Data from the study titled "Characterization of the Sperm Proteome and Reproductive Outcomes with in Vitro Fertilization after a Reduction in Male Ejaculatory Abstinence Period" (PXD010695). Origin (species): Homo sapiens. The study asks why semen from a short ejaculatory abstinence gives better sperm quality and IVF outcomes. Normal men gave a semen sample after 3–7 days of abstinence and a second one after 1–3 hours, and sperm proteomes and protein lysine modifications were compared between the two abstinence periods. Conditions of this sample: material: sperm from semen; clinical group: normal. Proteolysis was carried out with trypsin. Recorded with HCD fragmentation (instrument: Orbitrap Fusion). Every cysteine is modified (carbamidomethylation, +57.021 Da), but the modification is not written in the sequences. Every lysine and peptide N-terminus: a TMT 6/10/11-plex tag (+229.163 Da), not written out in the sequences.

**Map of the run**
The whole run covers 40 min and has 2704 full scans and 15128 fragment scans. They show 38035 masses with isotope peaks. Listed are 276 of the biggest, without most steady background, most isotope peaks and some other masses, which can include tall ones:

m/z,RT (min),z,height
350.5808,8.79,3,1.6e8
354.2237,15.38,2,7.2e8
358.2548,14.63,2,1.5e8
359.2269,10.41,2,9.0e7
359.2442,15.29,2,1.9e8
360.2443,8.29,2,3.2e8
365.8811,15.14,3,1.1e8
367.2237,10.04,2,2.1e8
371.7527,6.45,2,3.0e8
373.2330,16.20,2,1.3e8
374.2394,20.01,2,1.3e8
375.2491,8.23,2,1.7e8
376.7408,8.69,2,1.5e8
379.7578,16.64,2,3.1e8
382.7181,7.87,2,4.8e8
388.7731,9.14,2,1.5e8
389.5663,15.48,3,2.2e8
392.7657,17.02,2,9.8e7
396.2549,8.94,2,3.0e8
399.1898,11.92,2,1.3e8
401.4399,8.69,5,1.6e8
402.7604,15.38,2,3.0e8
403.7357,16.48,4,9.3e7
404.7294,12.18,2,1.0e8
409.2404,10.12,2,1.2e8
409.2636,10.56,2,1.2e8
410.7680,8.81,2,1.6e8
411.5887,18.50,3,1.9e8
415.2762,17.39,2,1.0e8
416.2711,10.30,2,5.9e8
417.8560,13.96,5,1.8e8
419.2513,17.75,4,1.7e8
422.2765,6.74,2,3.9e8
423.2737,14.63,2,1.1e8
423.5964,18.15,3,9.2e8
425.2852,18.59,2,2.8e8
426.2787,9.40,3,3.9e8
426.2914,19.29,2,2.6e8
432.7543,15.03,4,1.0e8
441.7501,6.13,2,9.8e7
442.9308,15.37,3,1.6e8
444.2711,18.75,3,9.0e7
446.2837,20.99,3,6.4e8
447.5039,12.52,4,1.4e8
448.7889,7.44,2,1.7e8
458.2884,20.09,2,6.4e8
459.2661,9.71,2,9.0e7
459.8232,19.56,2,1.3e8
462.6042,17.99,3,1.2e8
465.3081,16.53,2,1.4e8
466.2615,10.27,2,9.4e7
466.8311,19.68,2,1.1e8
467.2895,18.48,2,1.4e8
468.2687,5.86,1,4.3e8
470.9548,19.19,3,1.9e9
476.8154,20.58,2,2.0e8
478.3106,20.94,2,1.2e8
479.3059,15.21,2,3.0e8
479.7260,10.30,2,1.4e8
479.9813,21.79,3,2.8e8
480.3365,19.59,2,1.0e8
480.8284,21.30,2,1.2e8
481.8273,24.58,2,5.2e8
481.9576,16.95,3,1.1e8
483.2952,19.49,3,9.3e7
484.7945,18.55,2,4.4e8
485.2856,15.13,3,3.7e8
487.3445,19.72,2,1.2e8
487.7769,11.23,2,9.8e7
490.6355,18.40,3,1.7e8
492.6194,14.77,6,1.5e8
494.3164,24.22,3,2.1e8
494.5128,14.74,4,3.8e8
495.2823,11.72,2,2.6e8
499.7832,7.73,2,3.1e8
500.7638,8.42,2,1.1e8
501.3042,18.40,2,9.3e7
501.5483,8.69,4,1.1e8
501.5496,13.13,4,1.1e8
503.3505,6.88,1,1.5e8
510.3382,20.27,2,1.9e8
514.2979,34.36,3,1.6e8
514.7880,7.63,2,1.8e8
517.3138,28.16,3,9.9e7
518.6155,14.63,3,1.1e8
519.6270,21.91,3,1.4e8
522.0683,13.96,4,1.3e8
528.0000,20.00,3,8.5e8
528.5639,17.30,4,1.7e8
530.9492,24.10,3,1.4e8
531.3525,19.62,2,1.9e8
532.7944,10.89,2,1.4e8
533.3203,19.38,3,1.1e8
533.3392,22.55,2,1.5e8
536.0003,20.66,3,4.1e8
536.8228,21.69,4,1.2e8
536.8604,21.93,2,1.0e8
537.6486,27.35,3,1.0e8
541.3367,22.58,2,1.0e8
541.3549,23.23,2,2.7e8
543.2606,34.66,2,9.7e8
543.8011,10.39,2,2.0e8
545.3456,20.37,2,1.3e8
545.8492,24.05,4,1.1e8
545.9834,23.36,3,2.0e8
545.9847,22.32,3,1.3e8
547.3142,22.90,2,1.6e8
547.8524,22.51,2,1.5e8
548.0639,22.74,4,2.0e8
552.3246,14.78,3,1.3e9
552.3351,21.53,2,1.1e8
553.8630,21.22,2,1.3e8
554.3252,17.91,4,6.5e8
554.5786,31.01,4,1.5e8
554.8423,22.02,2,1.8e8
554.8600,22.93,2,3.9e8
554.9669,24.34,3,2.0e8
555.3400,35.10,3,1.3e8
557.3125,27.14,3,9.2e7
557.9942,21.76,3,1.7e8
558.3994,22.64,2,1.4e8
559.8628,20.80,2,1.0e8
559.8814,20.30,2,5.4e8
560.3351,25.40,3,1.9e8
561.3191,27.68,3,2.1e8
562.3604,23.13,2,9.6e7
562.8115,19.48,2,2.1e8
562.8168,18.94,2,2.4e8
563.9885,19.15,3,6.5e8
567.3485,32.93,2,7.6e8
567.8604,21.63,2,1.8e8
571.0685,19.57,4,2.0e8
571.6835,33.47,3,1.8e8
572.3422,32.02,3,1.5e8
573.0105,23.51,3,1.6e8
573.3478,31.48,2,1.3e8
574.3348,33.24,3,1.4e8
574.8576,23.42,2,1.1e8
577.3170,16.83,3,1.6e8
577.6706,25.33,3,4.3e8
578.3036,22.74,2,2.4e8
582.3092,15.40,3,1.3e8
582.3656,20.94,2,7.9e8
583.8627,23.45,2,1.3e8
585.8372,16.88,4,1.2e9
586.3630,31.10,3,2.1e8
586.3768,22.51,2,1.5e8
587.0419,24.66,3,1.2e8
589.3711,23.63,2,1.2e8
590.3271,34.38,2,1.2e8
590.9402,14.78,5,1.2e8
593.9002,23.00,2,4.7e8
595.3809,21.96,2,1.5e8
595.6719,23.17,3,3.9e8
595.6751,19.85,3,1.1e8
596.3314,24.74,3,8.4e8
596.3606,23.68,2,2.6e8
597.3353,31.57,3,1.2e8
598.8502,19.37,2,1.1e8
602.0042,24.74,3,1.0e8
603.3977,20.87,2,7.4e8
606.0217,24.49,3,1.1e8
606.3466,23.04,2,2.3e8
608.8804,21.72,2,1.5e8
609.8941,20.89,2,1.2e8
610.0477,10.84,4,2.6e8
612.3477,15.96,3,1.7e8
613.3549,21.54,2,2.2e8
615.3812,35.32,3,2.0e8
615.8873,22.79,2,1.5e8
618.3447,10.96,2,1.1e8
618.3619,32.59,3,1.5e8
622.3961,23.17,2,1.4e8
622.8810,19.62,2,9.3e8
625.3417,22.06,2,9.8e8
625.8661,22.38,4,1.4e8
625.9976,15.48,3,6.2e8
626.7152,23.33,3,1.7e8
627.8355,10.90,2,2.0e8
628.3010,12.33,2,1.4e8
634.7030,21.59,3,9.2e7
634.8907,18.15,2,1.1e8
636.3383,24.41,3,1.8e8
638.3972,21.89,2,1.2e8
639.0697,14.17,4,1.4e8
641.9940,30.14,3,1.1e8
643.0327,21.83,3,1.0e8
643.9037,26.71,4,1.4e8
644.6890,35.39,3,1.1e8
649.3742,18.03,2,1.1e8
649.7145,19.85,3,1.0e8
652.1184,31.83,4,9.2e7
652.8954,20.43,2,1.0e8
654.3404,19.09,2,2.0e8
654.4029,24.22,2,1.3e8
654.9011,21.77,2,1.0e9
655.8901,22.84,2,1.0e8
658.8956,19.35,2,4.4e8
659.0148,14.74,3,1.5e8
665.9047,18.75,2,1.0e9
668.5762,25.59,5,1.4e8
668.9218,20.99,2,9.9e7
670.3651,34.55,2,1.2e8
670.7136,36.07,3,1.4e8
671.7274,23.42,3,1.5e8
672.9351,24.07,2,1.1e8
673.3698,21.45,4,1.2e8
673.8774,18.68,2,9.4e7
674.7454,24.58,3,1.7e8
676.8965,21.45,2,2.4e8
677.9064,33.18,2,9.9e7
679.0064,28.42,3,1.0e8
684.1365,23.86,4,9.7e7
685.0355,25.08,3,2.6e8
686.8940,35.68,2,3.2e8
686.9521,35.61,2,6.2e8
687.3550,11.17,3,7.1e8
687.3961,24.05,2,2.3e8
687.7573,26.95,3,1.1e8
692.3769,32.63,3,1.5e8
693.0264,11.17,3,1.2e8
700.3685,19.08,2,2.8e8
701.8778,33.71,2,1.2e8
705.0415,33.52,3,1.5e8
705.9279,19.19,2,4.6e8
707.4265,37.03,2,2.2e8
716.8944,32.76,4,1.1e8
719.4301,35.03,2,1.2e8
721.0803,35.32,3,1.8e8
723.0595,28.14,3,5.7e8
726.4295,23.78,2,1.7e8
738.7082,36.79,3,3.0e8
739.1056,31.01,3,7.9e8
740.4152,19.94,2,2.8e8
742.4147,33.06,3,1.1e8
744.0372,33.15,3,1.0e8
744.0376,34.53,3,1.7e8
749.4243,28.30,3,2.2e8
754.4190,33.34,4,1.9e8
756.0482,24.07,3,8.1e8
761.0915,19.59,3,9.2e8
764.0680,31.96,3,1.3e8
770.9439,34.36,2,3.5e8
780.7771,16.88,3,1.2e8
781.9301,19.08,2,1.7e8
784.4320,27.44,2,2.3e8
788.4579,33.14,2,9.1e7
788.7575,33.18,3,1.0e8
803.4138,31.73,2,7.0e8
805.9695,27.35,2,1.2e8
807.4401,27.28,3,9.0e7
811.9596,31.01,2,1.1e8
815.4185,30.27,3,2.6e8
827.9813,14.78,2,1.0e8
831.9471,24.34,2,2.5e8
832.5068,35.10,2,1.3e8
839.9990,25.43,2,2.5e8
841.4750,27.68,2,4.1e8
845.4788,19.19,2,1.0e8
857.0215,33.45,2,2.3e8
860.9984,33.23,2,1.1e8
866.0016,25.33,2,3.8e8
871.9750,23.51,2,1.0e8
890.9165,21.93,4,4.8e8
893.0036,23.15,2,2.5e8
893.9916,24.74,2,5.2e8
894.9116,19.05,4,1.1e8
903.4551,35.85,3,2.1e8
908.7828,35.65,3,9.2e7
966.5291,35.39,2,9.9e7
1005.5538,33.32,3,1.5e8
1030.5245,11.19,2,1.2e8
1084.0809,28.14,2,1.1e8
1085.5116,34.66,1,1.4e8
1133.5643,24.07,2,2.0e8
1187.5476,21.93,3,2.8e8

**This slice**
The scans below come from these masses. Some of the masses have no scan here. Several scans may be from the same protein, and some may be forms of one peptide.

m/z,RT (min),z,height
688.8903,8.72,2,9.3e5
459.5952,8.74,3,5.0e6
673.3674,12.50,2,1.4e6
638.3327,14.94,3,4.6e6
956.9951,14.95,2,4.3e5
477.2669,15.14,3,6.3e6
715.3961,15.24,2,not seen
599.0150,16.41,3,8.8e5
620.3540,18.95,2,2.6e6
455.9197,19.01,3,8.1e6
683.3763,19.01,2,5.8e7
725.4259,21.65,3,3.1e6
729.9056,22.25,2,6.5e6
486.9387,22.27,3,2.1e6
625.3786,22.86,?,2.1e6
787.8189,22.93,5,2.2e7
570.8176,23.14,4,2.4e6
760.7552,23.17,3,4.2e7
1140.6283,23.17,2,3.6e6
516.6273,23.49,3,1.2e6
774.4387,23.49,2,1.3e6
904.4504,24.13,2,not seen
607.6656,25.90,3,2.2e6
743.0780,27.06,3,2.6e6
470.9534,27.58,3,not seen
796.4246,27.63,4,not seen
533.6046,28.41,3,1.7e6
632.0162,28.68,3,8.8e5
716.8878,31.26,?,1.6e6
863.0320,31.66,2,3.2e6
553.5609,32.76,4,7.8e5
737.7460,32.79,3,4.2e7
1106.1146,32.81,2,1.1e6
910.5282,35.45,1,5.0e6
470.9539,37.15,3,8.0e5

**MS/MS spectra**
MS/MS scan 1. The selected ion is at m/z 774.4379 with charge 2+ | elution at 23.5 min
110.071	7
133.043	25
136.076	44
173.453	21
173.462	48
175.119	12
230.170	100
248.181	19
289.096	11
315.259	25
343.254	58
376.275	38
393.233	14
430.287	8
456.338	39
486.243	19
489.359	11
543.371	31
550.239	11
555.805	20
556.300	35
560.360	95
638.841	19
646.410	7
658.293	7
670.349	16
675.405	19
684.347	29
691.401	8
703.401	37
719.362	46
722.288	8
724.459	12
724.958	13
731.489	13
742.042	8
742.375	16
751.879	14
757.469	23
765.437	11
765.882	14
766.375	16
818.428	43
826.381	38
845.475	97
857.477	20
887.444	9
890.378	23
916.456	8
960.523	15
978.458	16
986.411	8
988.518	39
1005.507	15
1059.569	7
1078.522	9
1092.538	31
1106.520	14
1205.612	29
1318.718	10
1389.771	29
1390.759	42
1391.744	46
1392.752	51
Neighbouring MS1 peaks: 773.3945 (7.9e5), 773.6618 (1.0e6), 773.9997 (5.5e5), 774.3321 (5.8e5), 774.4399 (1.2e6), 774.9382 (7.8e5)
Match: LISCPGMPSK
Certainty: very strong, 99%
What each peak is: 376.275 y1, 560.360 y3, 691.401 y4, 845.475 y6, 1005.507 y7, 1092.538 y8, 1205.612 y9, 343.254 b1, 456.338 b2, 543.371 b3, 703.401 b4, 857.477 b6, 988.518 b7, 315.259 a1, 675.405 a4, 960.523 a7, 765.437 prec-18^2, 133.043 Imm-C(cam), 230.170 intact tag

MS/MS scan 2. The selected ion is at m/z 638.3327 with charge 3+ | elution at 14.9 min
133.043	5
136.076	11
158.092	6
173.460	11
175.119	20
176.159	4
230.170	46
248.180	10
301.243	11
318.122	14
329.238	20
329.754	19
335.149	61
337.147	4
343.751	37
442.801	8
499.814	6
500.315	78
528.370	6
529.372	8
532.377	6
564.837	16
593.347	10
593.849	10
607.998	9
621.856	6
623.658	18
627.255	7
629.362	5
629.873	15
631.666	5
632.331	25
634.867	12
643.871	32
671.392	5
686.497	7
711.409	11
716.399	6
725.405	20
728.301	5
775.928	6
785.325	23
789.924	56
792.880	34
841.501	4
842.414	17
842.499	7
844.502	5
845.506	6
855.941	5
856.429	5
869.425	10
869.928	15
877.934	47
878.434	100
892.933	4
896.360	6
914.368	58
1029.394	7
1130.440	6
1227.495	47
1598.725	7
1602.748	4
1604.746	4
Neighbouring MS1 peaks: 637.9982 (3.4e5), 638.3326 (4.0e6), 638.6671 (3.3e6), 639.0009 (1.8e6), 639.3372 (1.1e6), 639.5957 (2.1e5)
Match: VKPTDEGTYECR
Certainty: very strong, 99%
What each peak is: 175.119 y1, 335.149 y2, 627.255 y4, 728.301 y5, 785.325 y6, 914.368 y7, 1029.394 y8, 1130.440 y9, 1227.495 y10, 792.880 y11^2, 329.238 b1, 686.497 b2, 343.751 b2^2, 442.801 b4^2, 500.315 b5^2, 564.837 b6^2, 593.347 b7^2, 643.871 b8^2, 725.405 b9^2, 789.924 b10^2, 158.092 y1-17, 318.122 y2-17, 896.360 y7-18, 634.867 b8-18^2, 716.399 b9-18^2, 301.243 a1, 632.331 prec-18^3, 671.392 int KPTD, 133.043 Imm-C(cam), 136.076 Imm-Y, 230.170 intact tag, 593.849 b7^2 isotope

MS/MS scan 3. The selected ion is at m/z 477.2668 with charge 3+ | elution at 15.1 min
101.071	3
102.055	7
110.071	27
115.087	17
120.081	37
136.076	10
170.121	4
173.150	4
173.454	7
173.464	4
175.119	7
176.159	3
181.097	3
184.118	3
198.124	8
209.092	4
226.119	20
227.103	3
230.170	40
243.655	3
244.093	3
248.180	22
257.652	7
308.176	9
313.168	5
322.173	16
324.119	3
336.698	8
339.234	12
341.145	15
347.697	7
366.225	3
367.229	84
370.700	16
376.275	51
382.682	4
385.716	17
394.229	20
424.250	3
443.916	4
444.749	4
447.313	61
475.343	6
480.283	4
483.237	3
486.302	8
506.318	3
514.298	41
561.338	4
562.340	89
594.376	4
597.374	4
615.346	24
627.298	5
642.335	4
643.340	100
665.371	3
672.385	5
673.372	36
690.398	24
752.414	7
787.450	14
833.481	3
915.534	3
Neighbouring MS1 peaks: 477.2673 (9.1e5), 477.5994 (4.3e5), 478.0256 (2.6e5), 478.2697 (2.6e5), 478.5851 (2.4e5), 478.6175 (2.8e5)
Match: HFEPQDAK
Certainty: very strong, 99%
What each peak is: 376.275 y1, 447.313 y2, 562.340 y3, 690.398 y4, 787.450 y5, 394.229 y5^2, 367.229 b1, 184.118 b1^2, 514.298 b2, 257.652 b2^2, 643.340 b3, 322.173 b3^2, 370.700 b4^2, 672.385 y4-18, 673.372 y4-17, 336.698 y4-18^2, 385.716 y5-17^2, 313.168 b3-18^2, 483.237 b6-18^2, 339.234 a1, 486.302 a2, 615.346 a3, 198.124 int PQ-28, 209.092 int EP-18, 226.119 int PQ, 227.103 int EP, 244.093 int QD, 341.145 int PQD, 101.071 Imm-Q, 102.055 Imm-E, 110.071 Imm-H, 120.081 Imm-F, 230.170 intact tag

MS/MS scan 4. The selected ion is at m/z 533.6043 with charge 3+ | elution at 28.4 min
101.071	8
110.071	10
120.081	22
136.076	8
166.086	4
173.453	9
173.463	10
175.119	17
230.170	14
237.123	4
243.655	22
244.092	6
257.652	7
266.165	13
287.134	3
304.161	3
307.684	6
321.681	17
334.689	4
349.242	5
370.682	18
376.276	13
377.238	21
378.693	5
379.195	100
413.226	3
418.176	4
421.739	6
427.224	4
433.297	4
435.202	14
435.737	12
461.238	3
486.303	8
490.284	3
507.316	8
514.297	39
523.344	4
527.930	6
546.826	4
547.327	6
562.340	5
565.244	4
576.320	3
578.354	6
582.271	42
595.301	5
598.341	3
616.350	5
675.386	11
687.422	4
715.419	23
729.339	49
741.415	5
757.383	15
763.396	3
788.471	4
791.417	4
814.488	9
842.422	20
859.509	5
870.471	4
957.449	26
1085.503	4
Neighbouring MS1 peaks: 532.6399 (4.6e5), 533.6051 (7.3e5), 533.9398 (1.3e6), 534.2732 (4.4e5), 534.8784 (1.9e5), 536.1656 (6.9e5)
Match: FHQDLFFMER
Certainty: very strong, 99%
What each peak is: 175.119 y1, 304.161 y2, 435.202 y3, 582.271 y4, 729.339 y5, 842.422 y6, 957.449 y7, 1085.503 y8, 377.238 b1, 514.297 b2, 257.652 b2^2, 321.681 b3^2, 757.383 b4, 379.195 b4^2, 870.471 b5, 435.737 b5^2, 287.134 y2-17, 418.176 y3-17, 565.244 y4-17, 370.682 b4-17^2, 427.224 b5-17^2, 349.242 a1, 486.303 a2, 527.930 prec-17^3, 244.092 int QD, 101.071 Imm-Q, 110.071 Imm-H, 120.081 Imm-F, 230.170 intact tag

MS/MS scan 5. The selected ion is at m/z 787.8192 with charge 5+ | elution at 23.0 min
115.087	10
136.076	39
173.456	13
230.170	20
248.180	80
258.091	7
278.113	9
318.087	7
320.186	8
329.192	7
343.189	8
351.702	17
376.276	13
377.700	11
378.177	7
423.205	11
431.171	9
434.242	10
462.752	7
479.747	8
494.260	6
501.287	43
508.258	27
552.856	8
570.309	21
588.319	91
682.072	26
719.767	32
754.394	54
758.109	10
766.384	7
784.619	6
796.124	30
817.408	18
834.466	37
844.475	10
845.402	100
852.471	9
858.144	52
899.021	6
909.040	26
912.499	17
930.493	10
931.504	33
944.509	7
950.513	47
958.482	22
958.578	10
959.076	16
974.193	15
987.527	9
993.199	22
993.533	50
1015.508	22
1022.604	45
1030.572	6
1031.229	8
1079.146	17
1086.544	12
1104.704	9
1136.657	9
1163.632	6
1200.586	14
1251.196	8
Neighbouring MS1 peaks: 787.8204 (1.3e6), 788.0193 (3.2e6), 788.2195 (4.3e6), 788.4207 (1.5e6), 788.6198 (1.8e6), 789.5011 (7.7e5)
Match: no reliable match

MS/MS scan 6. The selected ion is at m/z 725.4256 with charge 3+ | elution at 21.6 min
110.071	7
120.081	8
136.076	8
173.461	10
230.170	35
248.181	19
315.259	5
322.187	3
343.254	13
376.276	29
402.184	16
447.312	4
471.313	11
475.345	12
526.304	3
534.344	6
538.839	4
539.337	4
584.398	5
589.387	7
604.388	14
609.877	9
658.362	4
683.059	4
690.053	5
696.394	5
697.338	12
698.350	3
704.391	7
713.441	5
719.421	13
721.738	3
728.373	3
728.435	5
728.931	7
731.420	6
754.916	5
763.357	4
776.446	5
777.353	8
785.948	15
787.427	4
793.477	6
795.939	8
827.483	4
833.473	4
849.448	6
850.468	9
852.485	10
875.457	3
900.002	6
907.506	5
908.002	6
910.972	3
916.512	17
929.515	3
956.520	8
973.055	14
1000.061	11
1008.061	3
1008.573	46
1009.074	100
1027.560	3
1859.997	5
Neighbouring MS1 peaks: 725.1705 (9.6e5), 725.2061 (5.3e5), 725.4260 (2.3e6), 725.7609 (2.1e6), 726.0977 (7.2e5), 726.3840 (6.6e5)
Match: LQIENEAAKDEVK
Certainty: very strong, 99%
What each peak is: 376.276 y1, 475.345 y2, 604.388 y3, 719.421 y4, 538.839 y5^2, 609.877 y7^2, 731.420 y9^2, 795.939 y10^2, 852.485 y11^2, 916.512 y12^2, 343.254 b1, 471.313 b2, 584.398 b3, 713.441 b4, 827.483 b5, 956.520 b6, 1027.560 b7, 728.435 b9^2, 785.948 b10^2, 850.468 b11^2, 900.002 b12^2, 787.427 y10-17^2, 907.506 y12-18^2, 908.002 y12-17^2, 315.259 a1, 230.170 intact tag, 539.337 y5^2 isotope, 728.931 b9^2 isotope

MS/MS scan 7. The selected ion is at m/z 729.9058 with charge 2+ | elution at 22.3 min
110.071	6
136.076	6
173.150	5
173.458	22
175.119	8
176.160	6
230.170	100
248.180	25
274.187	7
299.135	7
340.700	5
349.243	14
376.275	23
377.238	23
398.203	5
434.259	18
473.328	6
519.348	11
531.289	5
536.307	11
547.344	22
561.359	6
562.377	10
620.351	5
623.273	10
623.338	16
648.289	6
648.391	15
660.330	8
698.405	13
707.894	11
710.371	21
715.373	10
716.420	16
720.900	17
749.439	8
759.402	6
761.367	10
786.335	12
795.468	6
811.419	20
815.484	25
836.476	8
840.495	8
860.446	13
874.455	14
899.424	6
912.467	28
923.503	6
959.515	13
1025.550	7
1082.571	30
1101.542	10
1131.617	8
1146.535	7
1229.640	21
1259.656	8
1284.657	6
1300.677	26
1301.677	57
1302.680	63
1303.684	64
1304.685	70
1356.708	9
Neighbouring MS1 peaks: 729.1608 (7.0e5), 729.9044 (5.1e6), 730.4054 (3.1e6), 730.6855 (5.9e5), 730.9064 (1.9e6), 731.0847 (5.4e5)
Match: FGLTTSSCK
Certainty: very strong, 99%
What each peak is: 376.275 y1, 536.307 y2, 623.338 y3, 710.371 y4, 811.419 y5, 912.467 y6, 1025.550 y7, 1082.571 y8, 377.238 b1, 434.259 b2, 547.344 b3, 648.391 b4, 749.439 b5, 836.476 b6, 923.503 b7, 349.243 a1, 519.348 a3, 720.900 prec-18^2, 230.170 intact tag

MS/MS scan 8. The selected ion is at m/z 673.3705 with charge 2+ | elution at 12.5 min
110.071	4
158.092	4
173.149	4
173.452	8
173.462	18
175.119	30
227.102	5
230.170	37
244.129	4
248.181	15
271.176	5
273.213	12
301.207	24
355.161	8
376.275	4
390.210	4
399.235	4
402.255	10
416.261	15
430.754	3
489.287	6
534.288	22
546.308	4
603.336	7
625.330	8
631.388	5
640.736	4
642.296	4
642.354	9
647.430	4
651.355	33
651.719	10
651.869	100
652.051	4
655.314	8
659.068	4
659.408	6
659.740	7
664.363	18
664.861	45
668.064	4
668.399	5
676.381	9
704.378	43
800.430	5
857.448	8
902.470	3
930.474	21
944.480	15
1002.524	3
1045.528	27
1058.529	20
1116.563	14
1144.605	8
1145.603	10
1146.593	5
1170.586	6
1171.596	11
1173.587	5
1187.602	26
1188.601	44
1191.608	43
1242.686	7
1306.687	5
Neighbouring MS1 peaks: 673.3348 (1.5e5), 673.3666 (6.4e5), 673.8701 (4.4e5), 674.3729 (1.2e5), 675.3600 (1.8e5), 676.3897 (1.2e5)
Match: ATSGGTPEQIR
Certainty: very strong, 99%
What each peak is: 175.119 y1, 416.261 y3, 642.354 y5, 800.430 y7, 857.448 y8, 944.480 y9, 1045.528 y10, 301.207 b1, 402.255 b2, 489.287 b3, 546.308 b4, 704.378 b6, 930.474 b8, 1058.529 b9, 158.092 y1-17, 271.176 y2-17, 399.235 y3-17, 625.330 y5-17, 273.213 a1, 676.381 a6, 664.363 prec-18^2, 355.161 int PEQ, 230.170 intact tag

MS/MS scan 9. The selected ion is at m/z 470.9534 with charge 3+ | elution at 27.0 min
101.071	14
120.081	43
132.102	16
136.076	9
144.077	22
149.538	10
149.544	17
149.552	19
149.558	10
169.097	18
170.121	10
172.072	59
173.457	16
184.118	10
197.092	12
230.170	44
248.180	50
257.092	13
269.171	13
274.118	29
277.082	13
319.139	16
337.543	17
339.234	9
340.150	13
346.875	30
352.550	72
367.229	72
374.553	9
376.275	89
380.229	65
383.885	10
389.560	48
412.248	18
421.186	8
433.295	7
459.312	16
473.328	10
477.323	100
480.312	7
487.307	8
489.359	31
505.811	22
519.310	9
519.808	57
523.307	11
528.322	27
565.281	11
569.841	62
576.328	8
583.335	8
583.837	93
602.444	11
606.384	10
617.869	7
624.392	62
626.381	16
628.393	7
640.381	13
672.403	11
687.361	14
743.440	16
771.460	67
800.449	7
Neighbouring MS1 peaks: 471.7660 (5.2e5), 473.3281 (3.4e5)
Match: HLELANQK
Certainty: moderate, 75%
Could also be: another sequence or form, very weak, 25%
What each peak is: 376.275 y1, 367.229 b1, 184.118 b1^2, 480.312 b2, 487.307 y2-17, 339.234 a1, 101.071 Imm-Q, 230.170 intact tag

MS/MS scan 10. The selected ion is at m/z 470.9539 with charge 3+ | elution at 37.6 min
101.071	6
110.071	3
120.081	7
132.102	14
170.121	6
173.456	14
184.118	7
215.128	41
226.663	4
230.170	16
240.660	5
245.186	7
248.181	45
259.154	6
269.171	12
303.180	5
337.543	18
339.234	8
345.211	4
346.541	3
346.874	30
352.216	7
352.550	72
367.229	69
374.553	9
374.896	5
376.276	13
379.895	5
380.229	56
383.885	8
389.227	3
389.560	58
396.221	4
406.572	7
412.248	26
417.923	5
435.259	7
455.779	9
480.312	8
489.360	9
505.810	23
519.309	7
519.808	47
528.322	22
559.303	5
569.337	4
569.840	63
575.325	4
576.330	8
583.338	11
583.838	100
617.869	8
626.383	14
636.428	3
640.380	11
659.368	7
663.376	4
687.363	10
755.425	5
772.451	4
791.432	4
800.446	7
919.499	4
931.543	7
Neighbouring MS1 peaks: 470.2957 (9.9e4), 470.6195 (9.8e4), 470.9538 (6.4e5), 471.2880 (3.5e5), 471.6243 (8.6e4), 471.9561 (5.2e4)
Match: HLELANQK
Certainty: moderate, 75%
Could also be: another sequence or form, very weak, 25%
What each peak is: 376.276 y1, 345.211 y4^2, 931.543 y6, 367.229 b1, 184.118 b1^2, 480.312 b2, 240.660 b2^2, 339.234 a1, 101.071 Imm-Q, 110.071 Imm-H, 230.170 intact tag

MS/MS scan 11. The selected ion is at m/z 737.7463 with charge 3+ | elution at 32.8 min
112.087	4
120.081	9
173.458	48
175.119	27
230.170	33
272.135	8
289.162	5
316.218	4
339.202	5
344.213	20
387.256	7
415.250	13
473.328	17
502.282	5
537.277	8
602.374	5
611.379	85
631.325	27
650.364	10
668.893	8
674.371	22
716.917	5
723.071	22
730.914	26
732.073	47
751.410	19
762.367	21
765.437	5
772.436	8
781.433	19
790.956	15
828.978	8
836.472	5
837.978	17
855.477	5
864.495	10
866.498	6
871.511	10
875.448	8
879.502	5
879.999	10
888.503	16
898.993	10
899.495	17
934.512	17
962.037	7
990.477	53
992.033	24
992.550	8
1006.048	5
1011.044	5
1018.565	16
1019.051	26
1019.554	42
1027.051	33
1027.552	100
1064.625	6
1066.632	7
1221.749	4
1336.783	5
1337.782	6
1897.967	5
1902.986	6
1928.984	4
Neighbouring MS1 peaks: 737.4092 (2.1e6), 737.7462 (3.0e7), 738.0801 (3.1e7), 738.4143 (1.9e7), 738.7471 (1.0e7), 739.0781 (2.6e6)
Match: NASEMIDKLTLTFNR
Certainty: very strong, 99%
What each peak is: 175.119 y1, 289.162 y2, 537.277 y4, 650.364 y5, 751.410 y6, 864.495 y7, 1221.749 y8, 611.379 y8^2, 1336.783 y9, 668.893 y9^2, 790.956 y11^2, 855.477 y12^2, 898.993 y13^2, 934.512 y14^2, 344.213 b1, 415.250 b2, 502.282 b3, 631.325 b4, 762.367 b5, 875.448 b6, 990.477 b7, 674.371 b8^2, 730.914 b9^2, 781.433 b10^2, 837.978 b11^2, 888.503 b12^2, 962.037 b13^2, 1019.051 b14^2, 272.135 y2-17, 602.374 y8-18^2, 716.917 y10-17^2, 772.436 b10-18^2, 828.978 b11-18^2, 879.502 b12-18^2, 316.218 a1, 387.256 a2, 732.073 prec-17^3, 112.087 Imm-R-17, 120.081 Imm-F, 230.170 intact tag, 879.999 b12-18^2 isotope, 899.495 y13^2 isotope, 1019.554 b14^2 isotope, 1337.782 y9 isotope

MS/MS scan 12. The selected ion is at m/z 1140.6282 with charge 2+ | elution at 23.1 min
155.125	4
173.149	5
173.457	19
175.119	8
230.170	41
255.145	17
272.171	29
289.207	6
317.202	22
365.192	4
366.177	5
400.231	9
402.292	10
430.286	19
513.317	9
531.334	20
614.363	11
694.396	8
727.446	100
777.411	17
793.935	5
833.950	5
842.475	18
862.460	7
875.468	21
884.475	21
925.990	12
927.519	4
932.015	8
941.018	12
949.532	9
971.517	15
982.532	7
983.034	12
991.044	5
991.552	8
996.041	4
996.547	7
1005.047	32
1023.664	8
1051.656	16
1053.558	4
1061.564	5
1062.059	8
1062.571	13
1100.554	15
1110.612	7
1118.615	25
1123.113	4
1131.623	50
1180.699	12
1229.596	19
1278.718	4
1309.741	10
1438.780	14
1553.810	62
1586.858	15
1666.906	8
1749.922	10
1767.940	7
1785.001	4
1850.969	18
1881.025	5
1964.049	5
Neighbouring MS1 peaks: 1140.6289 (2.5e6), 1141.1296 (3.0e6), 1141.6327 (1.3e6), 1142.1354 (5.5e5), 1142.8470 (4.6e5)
Match: SITYKEEEDLTLQPR
Certainty: very strong, 99%
What each peak is: 175.119 y1, 272.171 y2, 400.231 y3, 513.317 y4, 614.363 y5, 727.446 y6, 842.475 y7, 971.517 y8, 1100.554 y9, 1229.596 y10, 1586.858 y11, 793.935 y11^2, 1749.922 y12, 875.468 y12^2, 1850.969 y13, 925.990 y13^2, 1964.049 y14, 982.532 y14^2, 317.202 b1, 430.286 b2, 531.334 b3, 694.396 b4, 1051.656 b5, 1180.699 b6, 1309.741 b7, 1438.780 b8, 1553.810 b9, 777.411 b9^2, 1666.906 b10, 833.950 b10^2, 1767.940 b11, 884.475 b11^2, 1881.025 b12, 941.018 b12^2, 1005.047 b13^2, 255.145 y2-17, 932.015 b12-18^2, 996.041 b13-18^2, 289.207 a1, 402.292 a2, 1023.664 a5, 1131.623 prec-18^2, 230.170 intact tag, 983.034 y14^2 isotope, 996.547 b13-18^2 isotope

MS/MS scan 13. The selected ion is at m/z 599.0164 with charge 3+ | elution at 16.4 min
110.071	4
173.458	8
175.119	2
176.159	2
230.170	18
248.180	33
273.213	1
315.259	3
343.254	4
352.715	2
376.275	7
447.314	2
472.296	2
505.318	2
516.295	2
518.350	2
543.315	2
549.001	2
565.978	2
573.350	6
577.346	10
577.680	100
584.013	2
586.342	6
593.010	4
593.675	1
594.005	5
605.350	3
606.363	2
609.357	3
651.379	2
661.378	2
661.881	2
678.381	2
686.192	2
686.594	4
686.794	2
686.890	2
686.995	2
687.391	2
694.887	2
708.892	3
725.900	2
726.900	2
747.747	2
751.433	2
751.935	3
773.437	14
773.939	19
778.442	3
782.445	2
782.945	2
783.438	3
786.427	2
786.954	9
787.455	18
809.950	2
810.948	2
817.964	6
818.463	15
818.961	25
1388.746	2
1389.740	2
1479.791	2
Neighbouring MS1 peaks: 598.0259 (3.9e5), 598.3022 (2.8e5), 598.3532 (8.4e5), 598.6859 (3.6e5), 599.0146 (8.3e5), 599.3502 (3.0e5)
Match: LQDAEEM[Oxidation]KK
Certainty: strong, 90%
What each peak is: 376.275 y1, 505.318 y4^2, 605.350 y6^2, 726.900 y8^2, 343.254 b1, 586.342 b3, 786.427 b5, 573.350 y6-64^2, 315.259 a1, 577.680 prec-64^3, 593.010 prec-18^3, 230.170 intact tag

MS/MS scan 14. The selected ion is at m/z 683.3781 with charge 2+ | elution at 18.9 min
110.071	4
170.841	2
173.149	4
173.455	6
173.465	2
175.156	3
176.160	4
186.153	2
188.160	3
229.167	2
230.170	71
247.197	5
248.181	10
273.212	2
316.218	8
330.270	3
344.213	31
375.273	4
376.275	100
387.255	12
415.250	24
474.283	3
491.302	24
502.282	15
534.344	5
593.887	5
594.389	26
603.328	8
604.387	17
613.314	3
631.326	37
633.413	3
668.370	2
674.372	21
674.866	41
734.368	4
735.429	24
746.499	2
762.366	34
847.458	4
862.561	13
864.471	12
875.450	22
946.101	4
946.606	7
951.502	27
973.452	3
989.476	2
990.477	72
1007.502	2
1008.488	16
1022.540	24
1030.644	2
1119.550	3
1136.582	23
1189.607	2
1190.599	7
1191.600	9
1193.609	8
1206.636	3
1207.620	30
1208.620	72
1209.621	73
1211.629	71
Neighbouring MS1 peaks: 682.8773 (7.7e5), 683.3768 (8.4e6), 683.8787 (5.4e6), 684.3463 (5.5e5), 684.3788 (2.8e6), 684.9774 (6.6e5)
Compared with scan 11, the neutral mass is about 845.48 Da lighter. Shared peaks include scan 11's b1, b2, b3, b4, b5, b6 and b7. Shifted by that mass: scan 11's y8 to 376.275 (y1 here), y9 to 491.302 (y2 here).
Match: NASEMIDK
Certainty: very strong, 99%
What each peak is: 376.275 y1, 491.302 y2, 604.387 y3, 735.429 y4, 864.471 y5, 951.502 y6, 1022.540 y7, 344.213 b1, 415.250 b2, 502.282 b3, 631.326 b4, 762.366 b5, 875.450 b6, 990.477 b7, 613.314 b4-18, 973.452 b7-17, 316.218 a1, 387.255 a2, 474.283 a3, 603.328 a4, 734.368 a5, 847.458 a6, 674.372 prec-18^2, 674.866 prec-17^2, 230.170 intact tag

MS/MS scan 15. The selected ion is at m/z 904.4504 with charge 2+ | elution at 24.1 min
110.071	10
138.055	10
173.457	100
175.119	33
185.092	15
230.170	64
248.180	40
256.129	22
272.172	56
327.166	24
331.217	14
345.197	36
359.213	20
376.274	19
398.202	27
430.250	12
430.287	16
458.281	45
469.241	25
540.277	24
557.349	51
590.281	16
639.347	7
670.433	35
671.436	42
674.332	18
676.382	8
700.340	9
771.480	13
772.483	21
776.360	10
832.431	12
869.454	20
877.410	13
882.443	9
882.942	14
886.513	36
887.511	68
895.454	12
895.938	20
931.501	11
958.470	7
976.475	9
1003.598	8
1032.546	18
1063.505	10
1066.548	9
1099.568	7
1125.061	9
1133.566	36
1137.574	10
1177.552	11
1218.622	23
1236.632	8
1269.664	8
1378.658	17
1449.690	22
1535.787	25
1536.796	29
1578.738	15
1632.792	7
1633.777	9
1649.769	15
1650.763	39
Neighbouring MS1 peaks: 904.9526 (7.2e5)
Match: EACWTVSNITAGNR
Certainty: very strong, 99%
What each peak is: 175.119 y1, 832.431 y8, 931.501 y9, 1032.546 y10, 1218.622 y11, 1378.658 y12, 1449.690 y13, 359.213 b1, 430.250 b2, 590.281 b3, 776.360 b4, 877.410 b5, 976.475 b6, 1063.505 b7, 1177.552 b8, 1633.777 b13, 958.470 b6-18, 331.217 a1, 895.454 prec-18^2, 895.938 prec-17^2, 230.170 intact tag

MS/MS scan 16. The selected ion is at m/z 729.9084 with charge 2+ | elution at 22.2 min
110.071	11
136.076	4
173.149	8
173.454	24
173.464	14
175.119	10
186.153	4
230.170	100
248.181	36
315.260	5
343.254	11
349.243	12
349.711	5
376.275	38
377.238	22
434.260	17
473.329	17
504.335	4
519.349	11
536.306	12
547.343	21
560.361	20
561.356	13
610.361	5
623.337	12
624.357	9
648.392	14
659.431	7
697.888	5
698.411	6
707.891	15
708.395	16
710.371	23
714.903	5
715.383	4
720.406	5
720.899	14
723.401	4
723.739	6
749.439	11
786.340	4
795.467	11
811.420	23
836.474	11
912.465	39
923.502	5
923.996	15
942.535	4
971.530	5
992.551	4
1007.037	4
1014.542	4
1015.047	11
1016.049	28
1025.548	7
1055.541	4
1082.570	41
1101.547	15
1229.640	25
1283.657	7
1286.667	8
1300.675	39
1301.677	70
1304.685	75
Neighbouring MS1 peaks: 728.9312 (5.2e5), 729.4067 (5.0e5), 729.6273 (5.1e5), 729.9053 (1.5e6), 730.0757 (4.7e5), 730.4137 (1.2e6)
Same precursor as scan 7 and at about the same time. The peaks in common include that scan's y1, y2, y3, y4, y5, y6, y7 and y8.
Match: FGLTTSSCK
Certainty: very strong, 99%
What each peak is: 376.275 y1, 536.306 y2, 623.337 y3, 710.371 y4, 811.420 y5, 912.465 y6, 1025.548 y7, 1082.570 y8, 377.238 b1, 434.260 b2, 547.343 b3, 648.392 b4, 749.439 b5, 836.474 b6, 923.502 b7, 349.243 a1, 519.349 a3, 720.899 prec-18^2, 230.170 intact tag

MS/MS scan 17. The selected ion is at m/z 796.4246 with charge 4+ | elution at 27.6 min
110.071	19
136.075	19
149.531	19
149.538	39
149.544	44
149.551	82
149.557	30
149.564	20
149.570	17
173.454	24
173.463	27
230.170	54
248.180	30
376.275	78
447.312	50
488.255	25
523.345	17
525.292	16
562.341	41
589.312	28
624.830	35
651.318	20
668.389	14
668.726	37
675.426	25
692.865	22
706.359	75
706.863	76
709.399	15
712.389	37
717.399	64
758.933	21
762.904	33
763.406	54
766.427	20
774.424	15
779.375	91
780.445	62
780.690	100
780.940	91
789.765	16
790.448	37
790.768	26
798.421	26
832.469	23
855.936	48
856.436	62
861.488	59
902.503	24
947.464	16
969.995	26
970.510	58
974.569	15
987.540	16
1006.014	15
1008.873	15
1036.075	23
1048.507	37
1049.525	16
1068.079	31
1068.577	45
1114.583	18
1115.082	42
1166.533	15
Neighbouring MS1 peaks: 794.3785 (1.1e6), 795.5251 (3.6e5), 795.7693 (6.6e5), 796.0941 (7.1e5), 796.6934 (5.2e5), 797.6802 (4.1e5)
Match: EEYQPATPGLGM[Oxidation]FVEVKDPEDK
Certainty: strong, 90%
What each peak is: 376.275 y1, 717.399 y4, 709.399 y8^2, 758.933 y9^2, 832.469 y10^2, 1068.079 y15^2, 712.389 y15^3, 706.863 y21^4, 488.255 b2, 651.318 b3, 779.375 b4, 947.464 b6, 1048.507 b7, 1036.075 y15-64^2, 136.075 Imm-Y, 230.170 intact tag, 1068.577 y15^2 isotope

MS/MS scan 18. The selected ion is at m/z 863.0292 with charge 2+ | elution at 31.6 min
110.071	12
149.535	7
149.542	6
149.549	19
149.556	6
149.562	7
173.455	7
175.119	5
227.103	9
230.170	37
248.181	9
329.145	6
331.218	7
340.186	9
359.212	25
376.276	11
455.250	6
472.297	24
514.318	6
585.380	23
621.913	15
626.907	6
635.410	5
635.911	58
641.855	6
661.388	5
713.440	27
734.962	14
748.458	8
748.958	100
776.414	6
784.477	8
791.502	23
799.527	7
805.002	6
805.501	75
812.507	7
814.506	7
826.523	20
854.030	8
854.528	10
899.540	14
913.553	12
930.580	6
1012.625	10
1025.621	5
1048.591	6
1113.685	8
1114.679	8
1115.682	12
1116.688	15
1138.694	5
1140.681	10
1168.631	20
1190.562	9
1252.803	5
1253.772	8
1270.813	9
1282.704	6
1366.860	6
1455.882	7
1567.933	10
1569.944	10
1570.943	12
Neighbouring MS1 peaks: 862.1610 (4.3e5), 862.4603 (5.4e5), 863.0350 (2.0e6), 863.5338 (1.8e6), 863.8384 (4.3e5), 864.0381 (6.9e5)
Match: ELQILYRGFK
Certainty: moderate, 80%
Could also be: ELIQLYRGFK, very weak, 10%
These differ by one swap of neighbours.
What each peak is, assuming the first: 376.276 y1, 899.540 y5, 1012.625 y6, 1253.772 y8, 1366.860 y9, 359.212 b1, 472.297 b2, 713.440 b4, 826.523 b5, 331.218 a1, 854.030 prec-18^2, 230.170 intact tag, 854.528 prec-18^2 isotope

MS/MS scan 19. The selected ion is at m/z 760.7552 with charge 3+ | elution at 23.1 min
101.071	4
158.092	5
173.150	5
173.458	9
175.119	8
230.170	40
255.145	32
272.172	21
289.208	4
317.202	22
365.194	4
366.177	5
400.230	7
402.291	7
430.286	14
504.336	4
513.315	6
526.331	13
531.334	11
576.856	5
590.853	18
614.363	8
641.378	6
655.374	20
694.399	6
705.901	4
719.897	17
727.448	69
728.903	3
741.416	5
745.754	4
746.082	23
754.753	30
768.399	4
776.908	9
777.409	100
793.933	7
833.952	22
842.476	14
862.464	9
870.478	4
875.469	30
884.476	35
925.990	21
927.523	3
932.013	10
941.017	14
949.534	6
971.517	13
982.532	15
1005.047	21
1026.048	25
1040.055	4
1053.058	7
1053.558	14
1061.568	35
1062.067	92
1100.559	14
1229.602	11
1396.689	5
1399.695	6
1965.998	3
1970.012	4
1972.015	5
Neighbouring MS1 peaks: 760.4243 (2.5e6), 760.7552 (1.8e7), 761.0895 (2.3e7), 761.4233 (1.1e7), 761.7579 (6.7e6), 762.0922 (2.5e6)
Same neutral mass as scan 12, at another charge and at about the same time. Recurring here: that scan's y7, y8, y9, y10, y11^2, y12^2, y13^2 and y14^2.
Match: SITYKEEEDLTLQPR
Certainty: very strong, 99%
What each peak is: 175.119 y1, 272.172 y2, 400.230 y3, 513.315 y4, 614.363 y5, 727.448 y6, 842.476 y7, 971.517 y8, 1100.559 y9, 1229.602 y10, 793.933 y11^2, 875.469 y12^2, 925.990 y13^2, 982.532 y14^2, 317.202 b1, 430.286 b2, 531.334 b3, 694.399 b4, 526.331 b5^2, 590.853 b6^2, 655.374 b7^2, 719.897 b8^2, 777.409 b9^2, 833.952 b10^2, 884.476 b11^2, 941.017 b12^2, 1005.047 b13^2, 158.092 y1-17, 255.145 y2-17, 768.399 b9-18^2, 932.013 b12-18^2, 289.208 a1, 402.291 a2, 754.753 prec-18^3, 101.071 Imm-Q, 230.170 intact tag

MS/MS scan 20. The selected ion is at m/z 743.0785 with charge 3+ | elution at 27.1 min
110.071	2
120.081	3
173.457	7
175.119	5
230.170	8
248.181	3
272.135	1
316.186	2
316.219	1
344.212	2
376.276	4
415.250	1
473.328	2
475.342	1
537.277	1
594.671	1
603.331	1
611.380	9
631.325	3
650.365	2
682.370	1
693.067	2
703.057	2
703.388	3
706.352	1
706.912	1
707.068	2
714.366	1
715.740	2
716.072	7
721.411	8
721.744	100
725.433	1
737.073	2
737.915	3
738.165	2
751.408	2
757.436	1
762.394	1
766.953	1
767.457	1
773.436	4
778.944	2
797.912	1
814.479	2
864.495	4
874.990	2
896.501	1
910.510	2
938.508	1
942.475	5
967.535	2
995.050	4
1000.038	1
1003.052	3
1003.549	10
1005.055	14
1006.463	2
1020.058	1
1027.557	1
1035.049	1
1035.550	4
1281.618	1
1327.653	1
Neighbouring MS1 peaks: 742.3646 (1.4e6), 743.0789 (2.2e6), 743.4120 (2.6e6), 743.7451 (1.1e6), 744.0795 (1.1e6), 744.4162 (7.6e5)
Compared with scan 11, this peptide measures about 16.00 Da heavier. Shared peaks include that scan's b2, b4, y1, y4, y5, y6, y7 and y8^2. Moved by the same mass, divided by the ion's charge: that scan's b7 to 1006.463, b8^2 to 682.370, b12^2 to 896.501.
Match: NASEM[Oxidation]IDKLTLTFNR
Certainty: very strong, 99%
What each peak is: 175.119 y1, 537.277 y4, 650.365 y5, 751.408 y6, 864.495 y7, 611.380 y8^2, 725.433 y10^2, 344.212 b1, 415.250 b2, 631.325 b4, 1006.463 b7, 682.370 b8^2, 896.501 b12^2, 272.135 y2-17, 714.366 b5-64, 942.475 b7-64, 316.219 a1, 603.331 a4, 721.744 prec-64^3, 737.073 prec-18^3, 120.081 Imm-F, 230.170 intact tag

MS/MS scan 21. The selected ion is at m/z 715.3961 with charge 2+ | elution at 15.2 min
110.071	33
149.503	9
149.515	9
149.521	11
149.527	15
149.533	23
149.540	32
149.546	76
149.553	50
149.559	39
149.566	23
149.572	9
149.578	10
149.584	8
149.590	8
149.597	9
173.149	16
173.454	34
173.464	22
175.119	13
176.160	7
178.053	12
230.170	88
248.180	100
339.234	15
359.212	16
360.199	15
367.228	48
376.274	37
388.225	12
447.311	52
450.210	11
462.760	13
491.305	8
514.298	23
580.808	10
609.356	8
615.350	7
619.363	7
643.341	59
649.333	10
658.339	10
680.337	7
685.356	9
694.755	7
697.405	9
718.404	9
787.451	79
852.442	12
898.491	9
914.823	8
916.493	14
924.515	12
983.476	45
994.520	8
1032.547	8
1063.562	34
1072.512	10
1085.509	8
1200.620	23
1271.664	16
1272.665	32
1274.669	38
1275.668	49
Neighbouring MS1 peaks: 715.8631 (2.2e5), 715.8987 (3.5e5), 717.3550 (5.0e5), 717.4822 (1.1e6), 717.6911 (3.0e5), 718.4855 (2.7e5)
The same neutral mass as scan 3, at another charge and at about the same time. The peaks in common include scan 3's b1, b2, b3, y1, y2 and y5.
Match: HFEPQDAK
Certainty: very strong, 98%
What each peak is: 376.274 y1, 447.311 y2, 787.451 y5, 916.493 y6, 1063.562 y7, 367.228 b1, 514.298 b2, 643.341 b3, 983.476 b6, 898.491 y6-18, 339.234 a1, 615.350 a3, 110.071 Imm-H, 230.170 intact tag

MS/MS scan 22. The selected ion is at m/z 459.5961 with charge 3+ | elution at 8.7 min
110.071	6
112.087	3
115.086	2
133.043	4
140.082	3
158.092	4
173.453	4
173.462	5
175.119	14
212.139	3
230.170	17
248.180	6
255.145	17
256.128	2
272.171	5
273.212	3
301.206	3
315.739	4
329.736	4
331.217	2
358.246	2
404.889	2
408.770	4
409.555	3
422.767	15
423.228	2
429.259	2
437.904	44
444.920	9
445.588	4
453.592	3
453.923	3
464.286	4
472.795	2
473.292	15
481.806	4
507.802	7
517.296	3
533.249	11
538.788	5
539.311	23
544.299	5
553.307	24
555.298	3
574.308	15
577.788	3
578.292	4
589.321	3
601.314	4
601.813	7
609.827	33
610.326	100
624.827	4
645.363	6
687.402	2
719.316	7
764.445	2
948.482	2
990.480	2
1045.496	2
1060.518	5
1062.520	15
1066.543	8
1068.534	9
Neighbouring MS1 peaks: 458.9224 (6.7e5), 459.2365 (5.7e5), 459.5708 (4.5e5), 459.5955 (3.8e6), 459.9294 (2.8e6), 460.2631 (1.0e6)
Match: AKGETCPR
Certainty: very strong, 99%
What each peak is: 175.119 y1, 272.171 y2, 533.249 y4, 719.316 y6, 538.788 y7^2, 301.206 b1, 329.736 b2^2, 358.246 b3^2, 422.767 b4^2, 473.292 b5^2, 553.307 b6^2, 158.092 y1-17, 255.145 y2-17, 464.286 b5-18^2, 544.299 b6-18^2, 273.212 a1, 453.592 prec-18^3, 453.923 prec-17^3, 112.087 Imm-R-17, 133.043 Imm-C(cam), 230.170 intact tag

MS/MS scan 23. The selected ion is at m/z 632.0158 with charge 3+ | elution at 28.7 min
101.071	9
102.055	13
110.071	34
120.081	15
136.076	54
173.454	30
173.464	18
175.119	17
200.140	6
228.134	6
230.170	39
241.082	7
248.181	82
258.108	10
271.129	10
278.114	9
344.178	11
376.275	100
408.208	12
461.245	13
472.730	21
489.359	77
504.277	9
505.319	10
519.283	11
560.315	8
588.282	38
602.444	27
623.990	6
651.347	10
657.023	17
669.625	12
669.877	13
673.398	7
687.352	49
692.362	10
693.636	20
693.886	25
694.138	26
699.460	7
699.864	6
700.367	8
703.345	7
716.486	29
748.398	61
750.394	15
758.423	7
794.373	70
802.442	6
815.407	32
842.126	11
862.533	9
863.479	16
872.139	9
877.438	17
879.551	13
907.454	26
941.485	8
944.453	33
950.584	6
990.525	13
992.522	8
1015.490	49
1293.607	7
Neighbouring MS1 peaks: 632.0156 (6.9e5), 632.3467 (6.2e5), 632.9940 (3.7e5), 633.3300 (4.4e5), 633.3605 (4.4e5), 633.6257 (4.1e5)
Match: QDDVQEAYNLIK
Certainty: very strong, 99%
What each peak is: 376.275 y1, 489.359 y2, 602.444 y3, 716.486 y4, 879.551 y5, 950.584 y6, 588.282 b3, 687.352 b4, 815.407 b5, 944.453 b6, 1015.490 b7, 699.460 y4-17, 101.071 Imm-Q, 102.055 Imm-E, 136.076 Imm-Y, 230.170 intact tag

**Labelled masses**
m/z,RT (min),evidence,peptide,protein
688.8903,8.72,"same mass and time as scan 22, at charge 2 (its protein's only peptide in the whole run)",AKGETCPR,TMEM210 (rests on one peptide)
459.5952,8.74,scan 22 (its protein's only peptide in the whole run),AKGETCPR,TMEM210 (rests on one peptide)
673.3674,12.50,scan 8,ATSGGTPEQIR,KPNA5 (or a close relative)
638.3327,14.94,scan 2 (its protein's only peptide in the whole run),VKPTDEGTYECR,VSTM2L (rests on one peptide)
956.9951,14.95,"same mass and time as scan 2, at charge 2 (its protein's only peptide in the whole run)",VKPTDEGTYECR,VSTM2L (rests on one peptide)
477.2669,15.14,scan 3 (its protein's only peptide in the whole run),HFEPQDAK,UBL4B (rests on one peptide)
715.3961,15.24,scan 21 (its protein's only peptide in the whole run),HFEPQDAK,UBL4B (rests on one peptide)
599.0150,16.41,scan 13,LQDAEEM[Oxidation]KK,KIF5C
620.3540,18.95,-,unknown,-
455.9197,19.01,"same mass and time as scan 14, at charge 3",NASEMIDK,ATP5F1C
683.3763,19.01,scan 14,NASEMIDK,ATP5F1C
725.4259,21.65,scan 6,LQIENEAAKDEVK,KIF5C
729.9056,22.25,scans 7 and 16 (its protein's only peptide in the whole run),FGLTTSSCK,BTBD16 (rests on one peptide)
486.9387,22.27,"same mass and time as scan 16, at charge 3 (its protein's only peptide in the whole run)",FGLTTSSCK,BTBD16 (rests on one peptide)
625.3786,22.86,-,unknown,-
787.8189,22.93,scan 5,unknown,-
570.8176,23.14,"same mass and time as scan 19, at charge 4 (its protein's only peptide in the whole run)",SITYKEEEDLTLQPR,OAZ3 (rests on one peptide)
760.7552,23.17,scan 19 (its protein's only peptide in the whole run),SITYKEEEDLTLQPR,OAZ3 (rests on one peptide)
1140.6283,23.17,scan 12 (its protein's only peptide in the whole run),SITYKEEEDLTLQPR,OAZ3 (rests on one peptide)
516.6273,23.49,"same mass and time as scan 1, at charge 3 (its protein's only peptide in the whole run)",LISCPGMPSK,DDX4 (rests on one peptide)
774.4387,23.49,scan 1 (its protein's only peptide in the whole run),LISCPGMPSK,DDX4 (rests on one peptide)
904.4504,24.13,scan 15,EACWTVSNITAGNR,KPNA5
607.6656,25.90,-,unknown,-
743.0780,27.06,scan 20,NASEM[Oxidation]IDKLTLTFNR,ATP5F1C
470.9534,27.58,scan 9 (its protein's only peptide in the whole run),HLELANQK (uncertain),"CCDC3, if the peptide is right (rests on one peptide)"
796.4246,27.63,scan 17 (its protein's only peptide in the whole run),EEYQPATPGLGM[Oxidation]FVEVKDPEDK,TMED9 (rests on one peptide)
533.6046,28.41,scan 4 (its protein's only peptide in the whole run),FHQDLFFMER,DNAI4 (rests on one peptide)
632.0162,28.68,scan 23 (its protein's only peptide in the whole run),QDDVQEAYNLIK,IFT56 (rests on one peptide)
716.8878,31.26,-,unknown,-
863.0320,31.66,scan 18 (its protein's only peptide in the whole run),ELQILYRGFK (uncertain),"KCNIP4, if the peptide is right (rests on one peptide)"
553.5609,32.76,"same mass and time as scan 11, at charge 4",NASEMIDKLTLTFNR,ATP5F1C
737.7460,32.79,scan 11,NASEMIDKLTLTFNR,ATP5F1C
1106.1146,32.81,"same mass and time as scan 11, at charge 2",NASEMIDKLTLTFNR,ATP5F1C
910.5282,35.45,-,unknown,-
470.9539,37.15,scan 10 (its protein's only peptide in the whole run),HLELANQK (uncertain),"CCDC3, if the peptide is right (rests on one peptide)"

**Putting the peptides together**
- Scans 6 and 13: 2 peptides of Kinesin heavy chain isoform 5C (KIF5C, O60282). These scans cover residues 473-485 and 693-701 of its 957 residues.
- Scans 8 and 15: 2 peptides of Importin subunit alpha-6 (KPNA5, O15131). These scans cover residues 358-371 and 408-418 of its 539 residues. 1 of the peptides could also come from a close relative.
- Scans 11, 14 and 20: 2 peptides of ATP synthase F(1) complex subunit gamma, mitochondrial (ATP5F1C, P36542). These scans cover residues 263-277 of its 298 residues.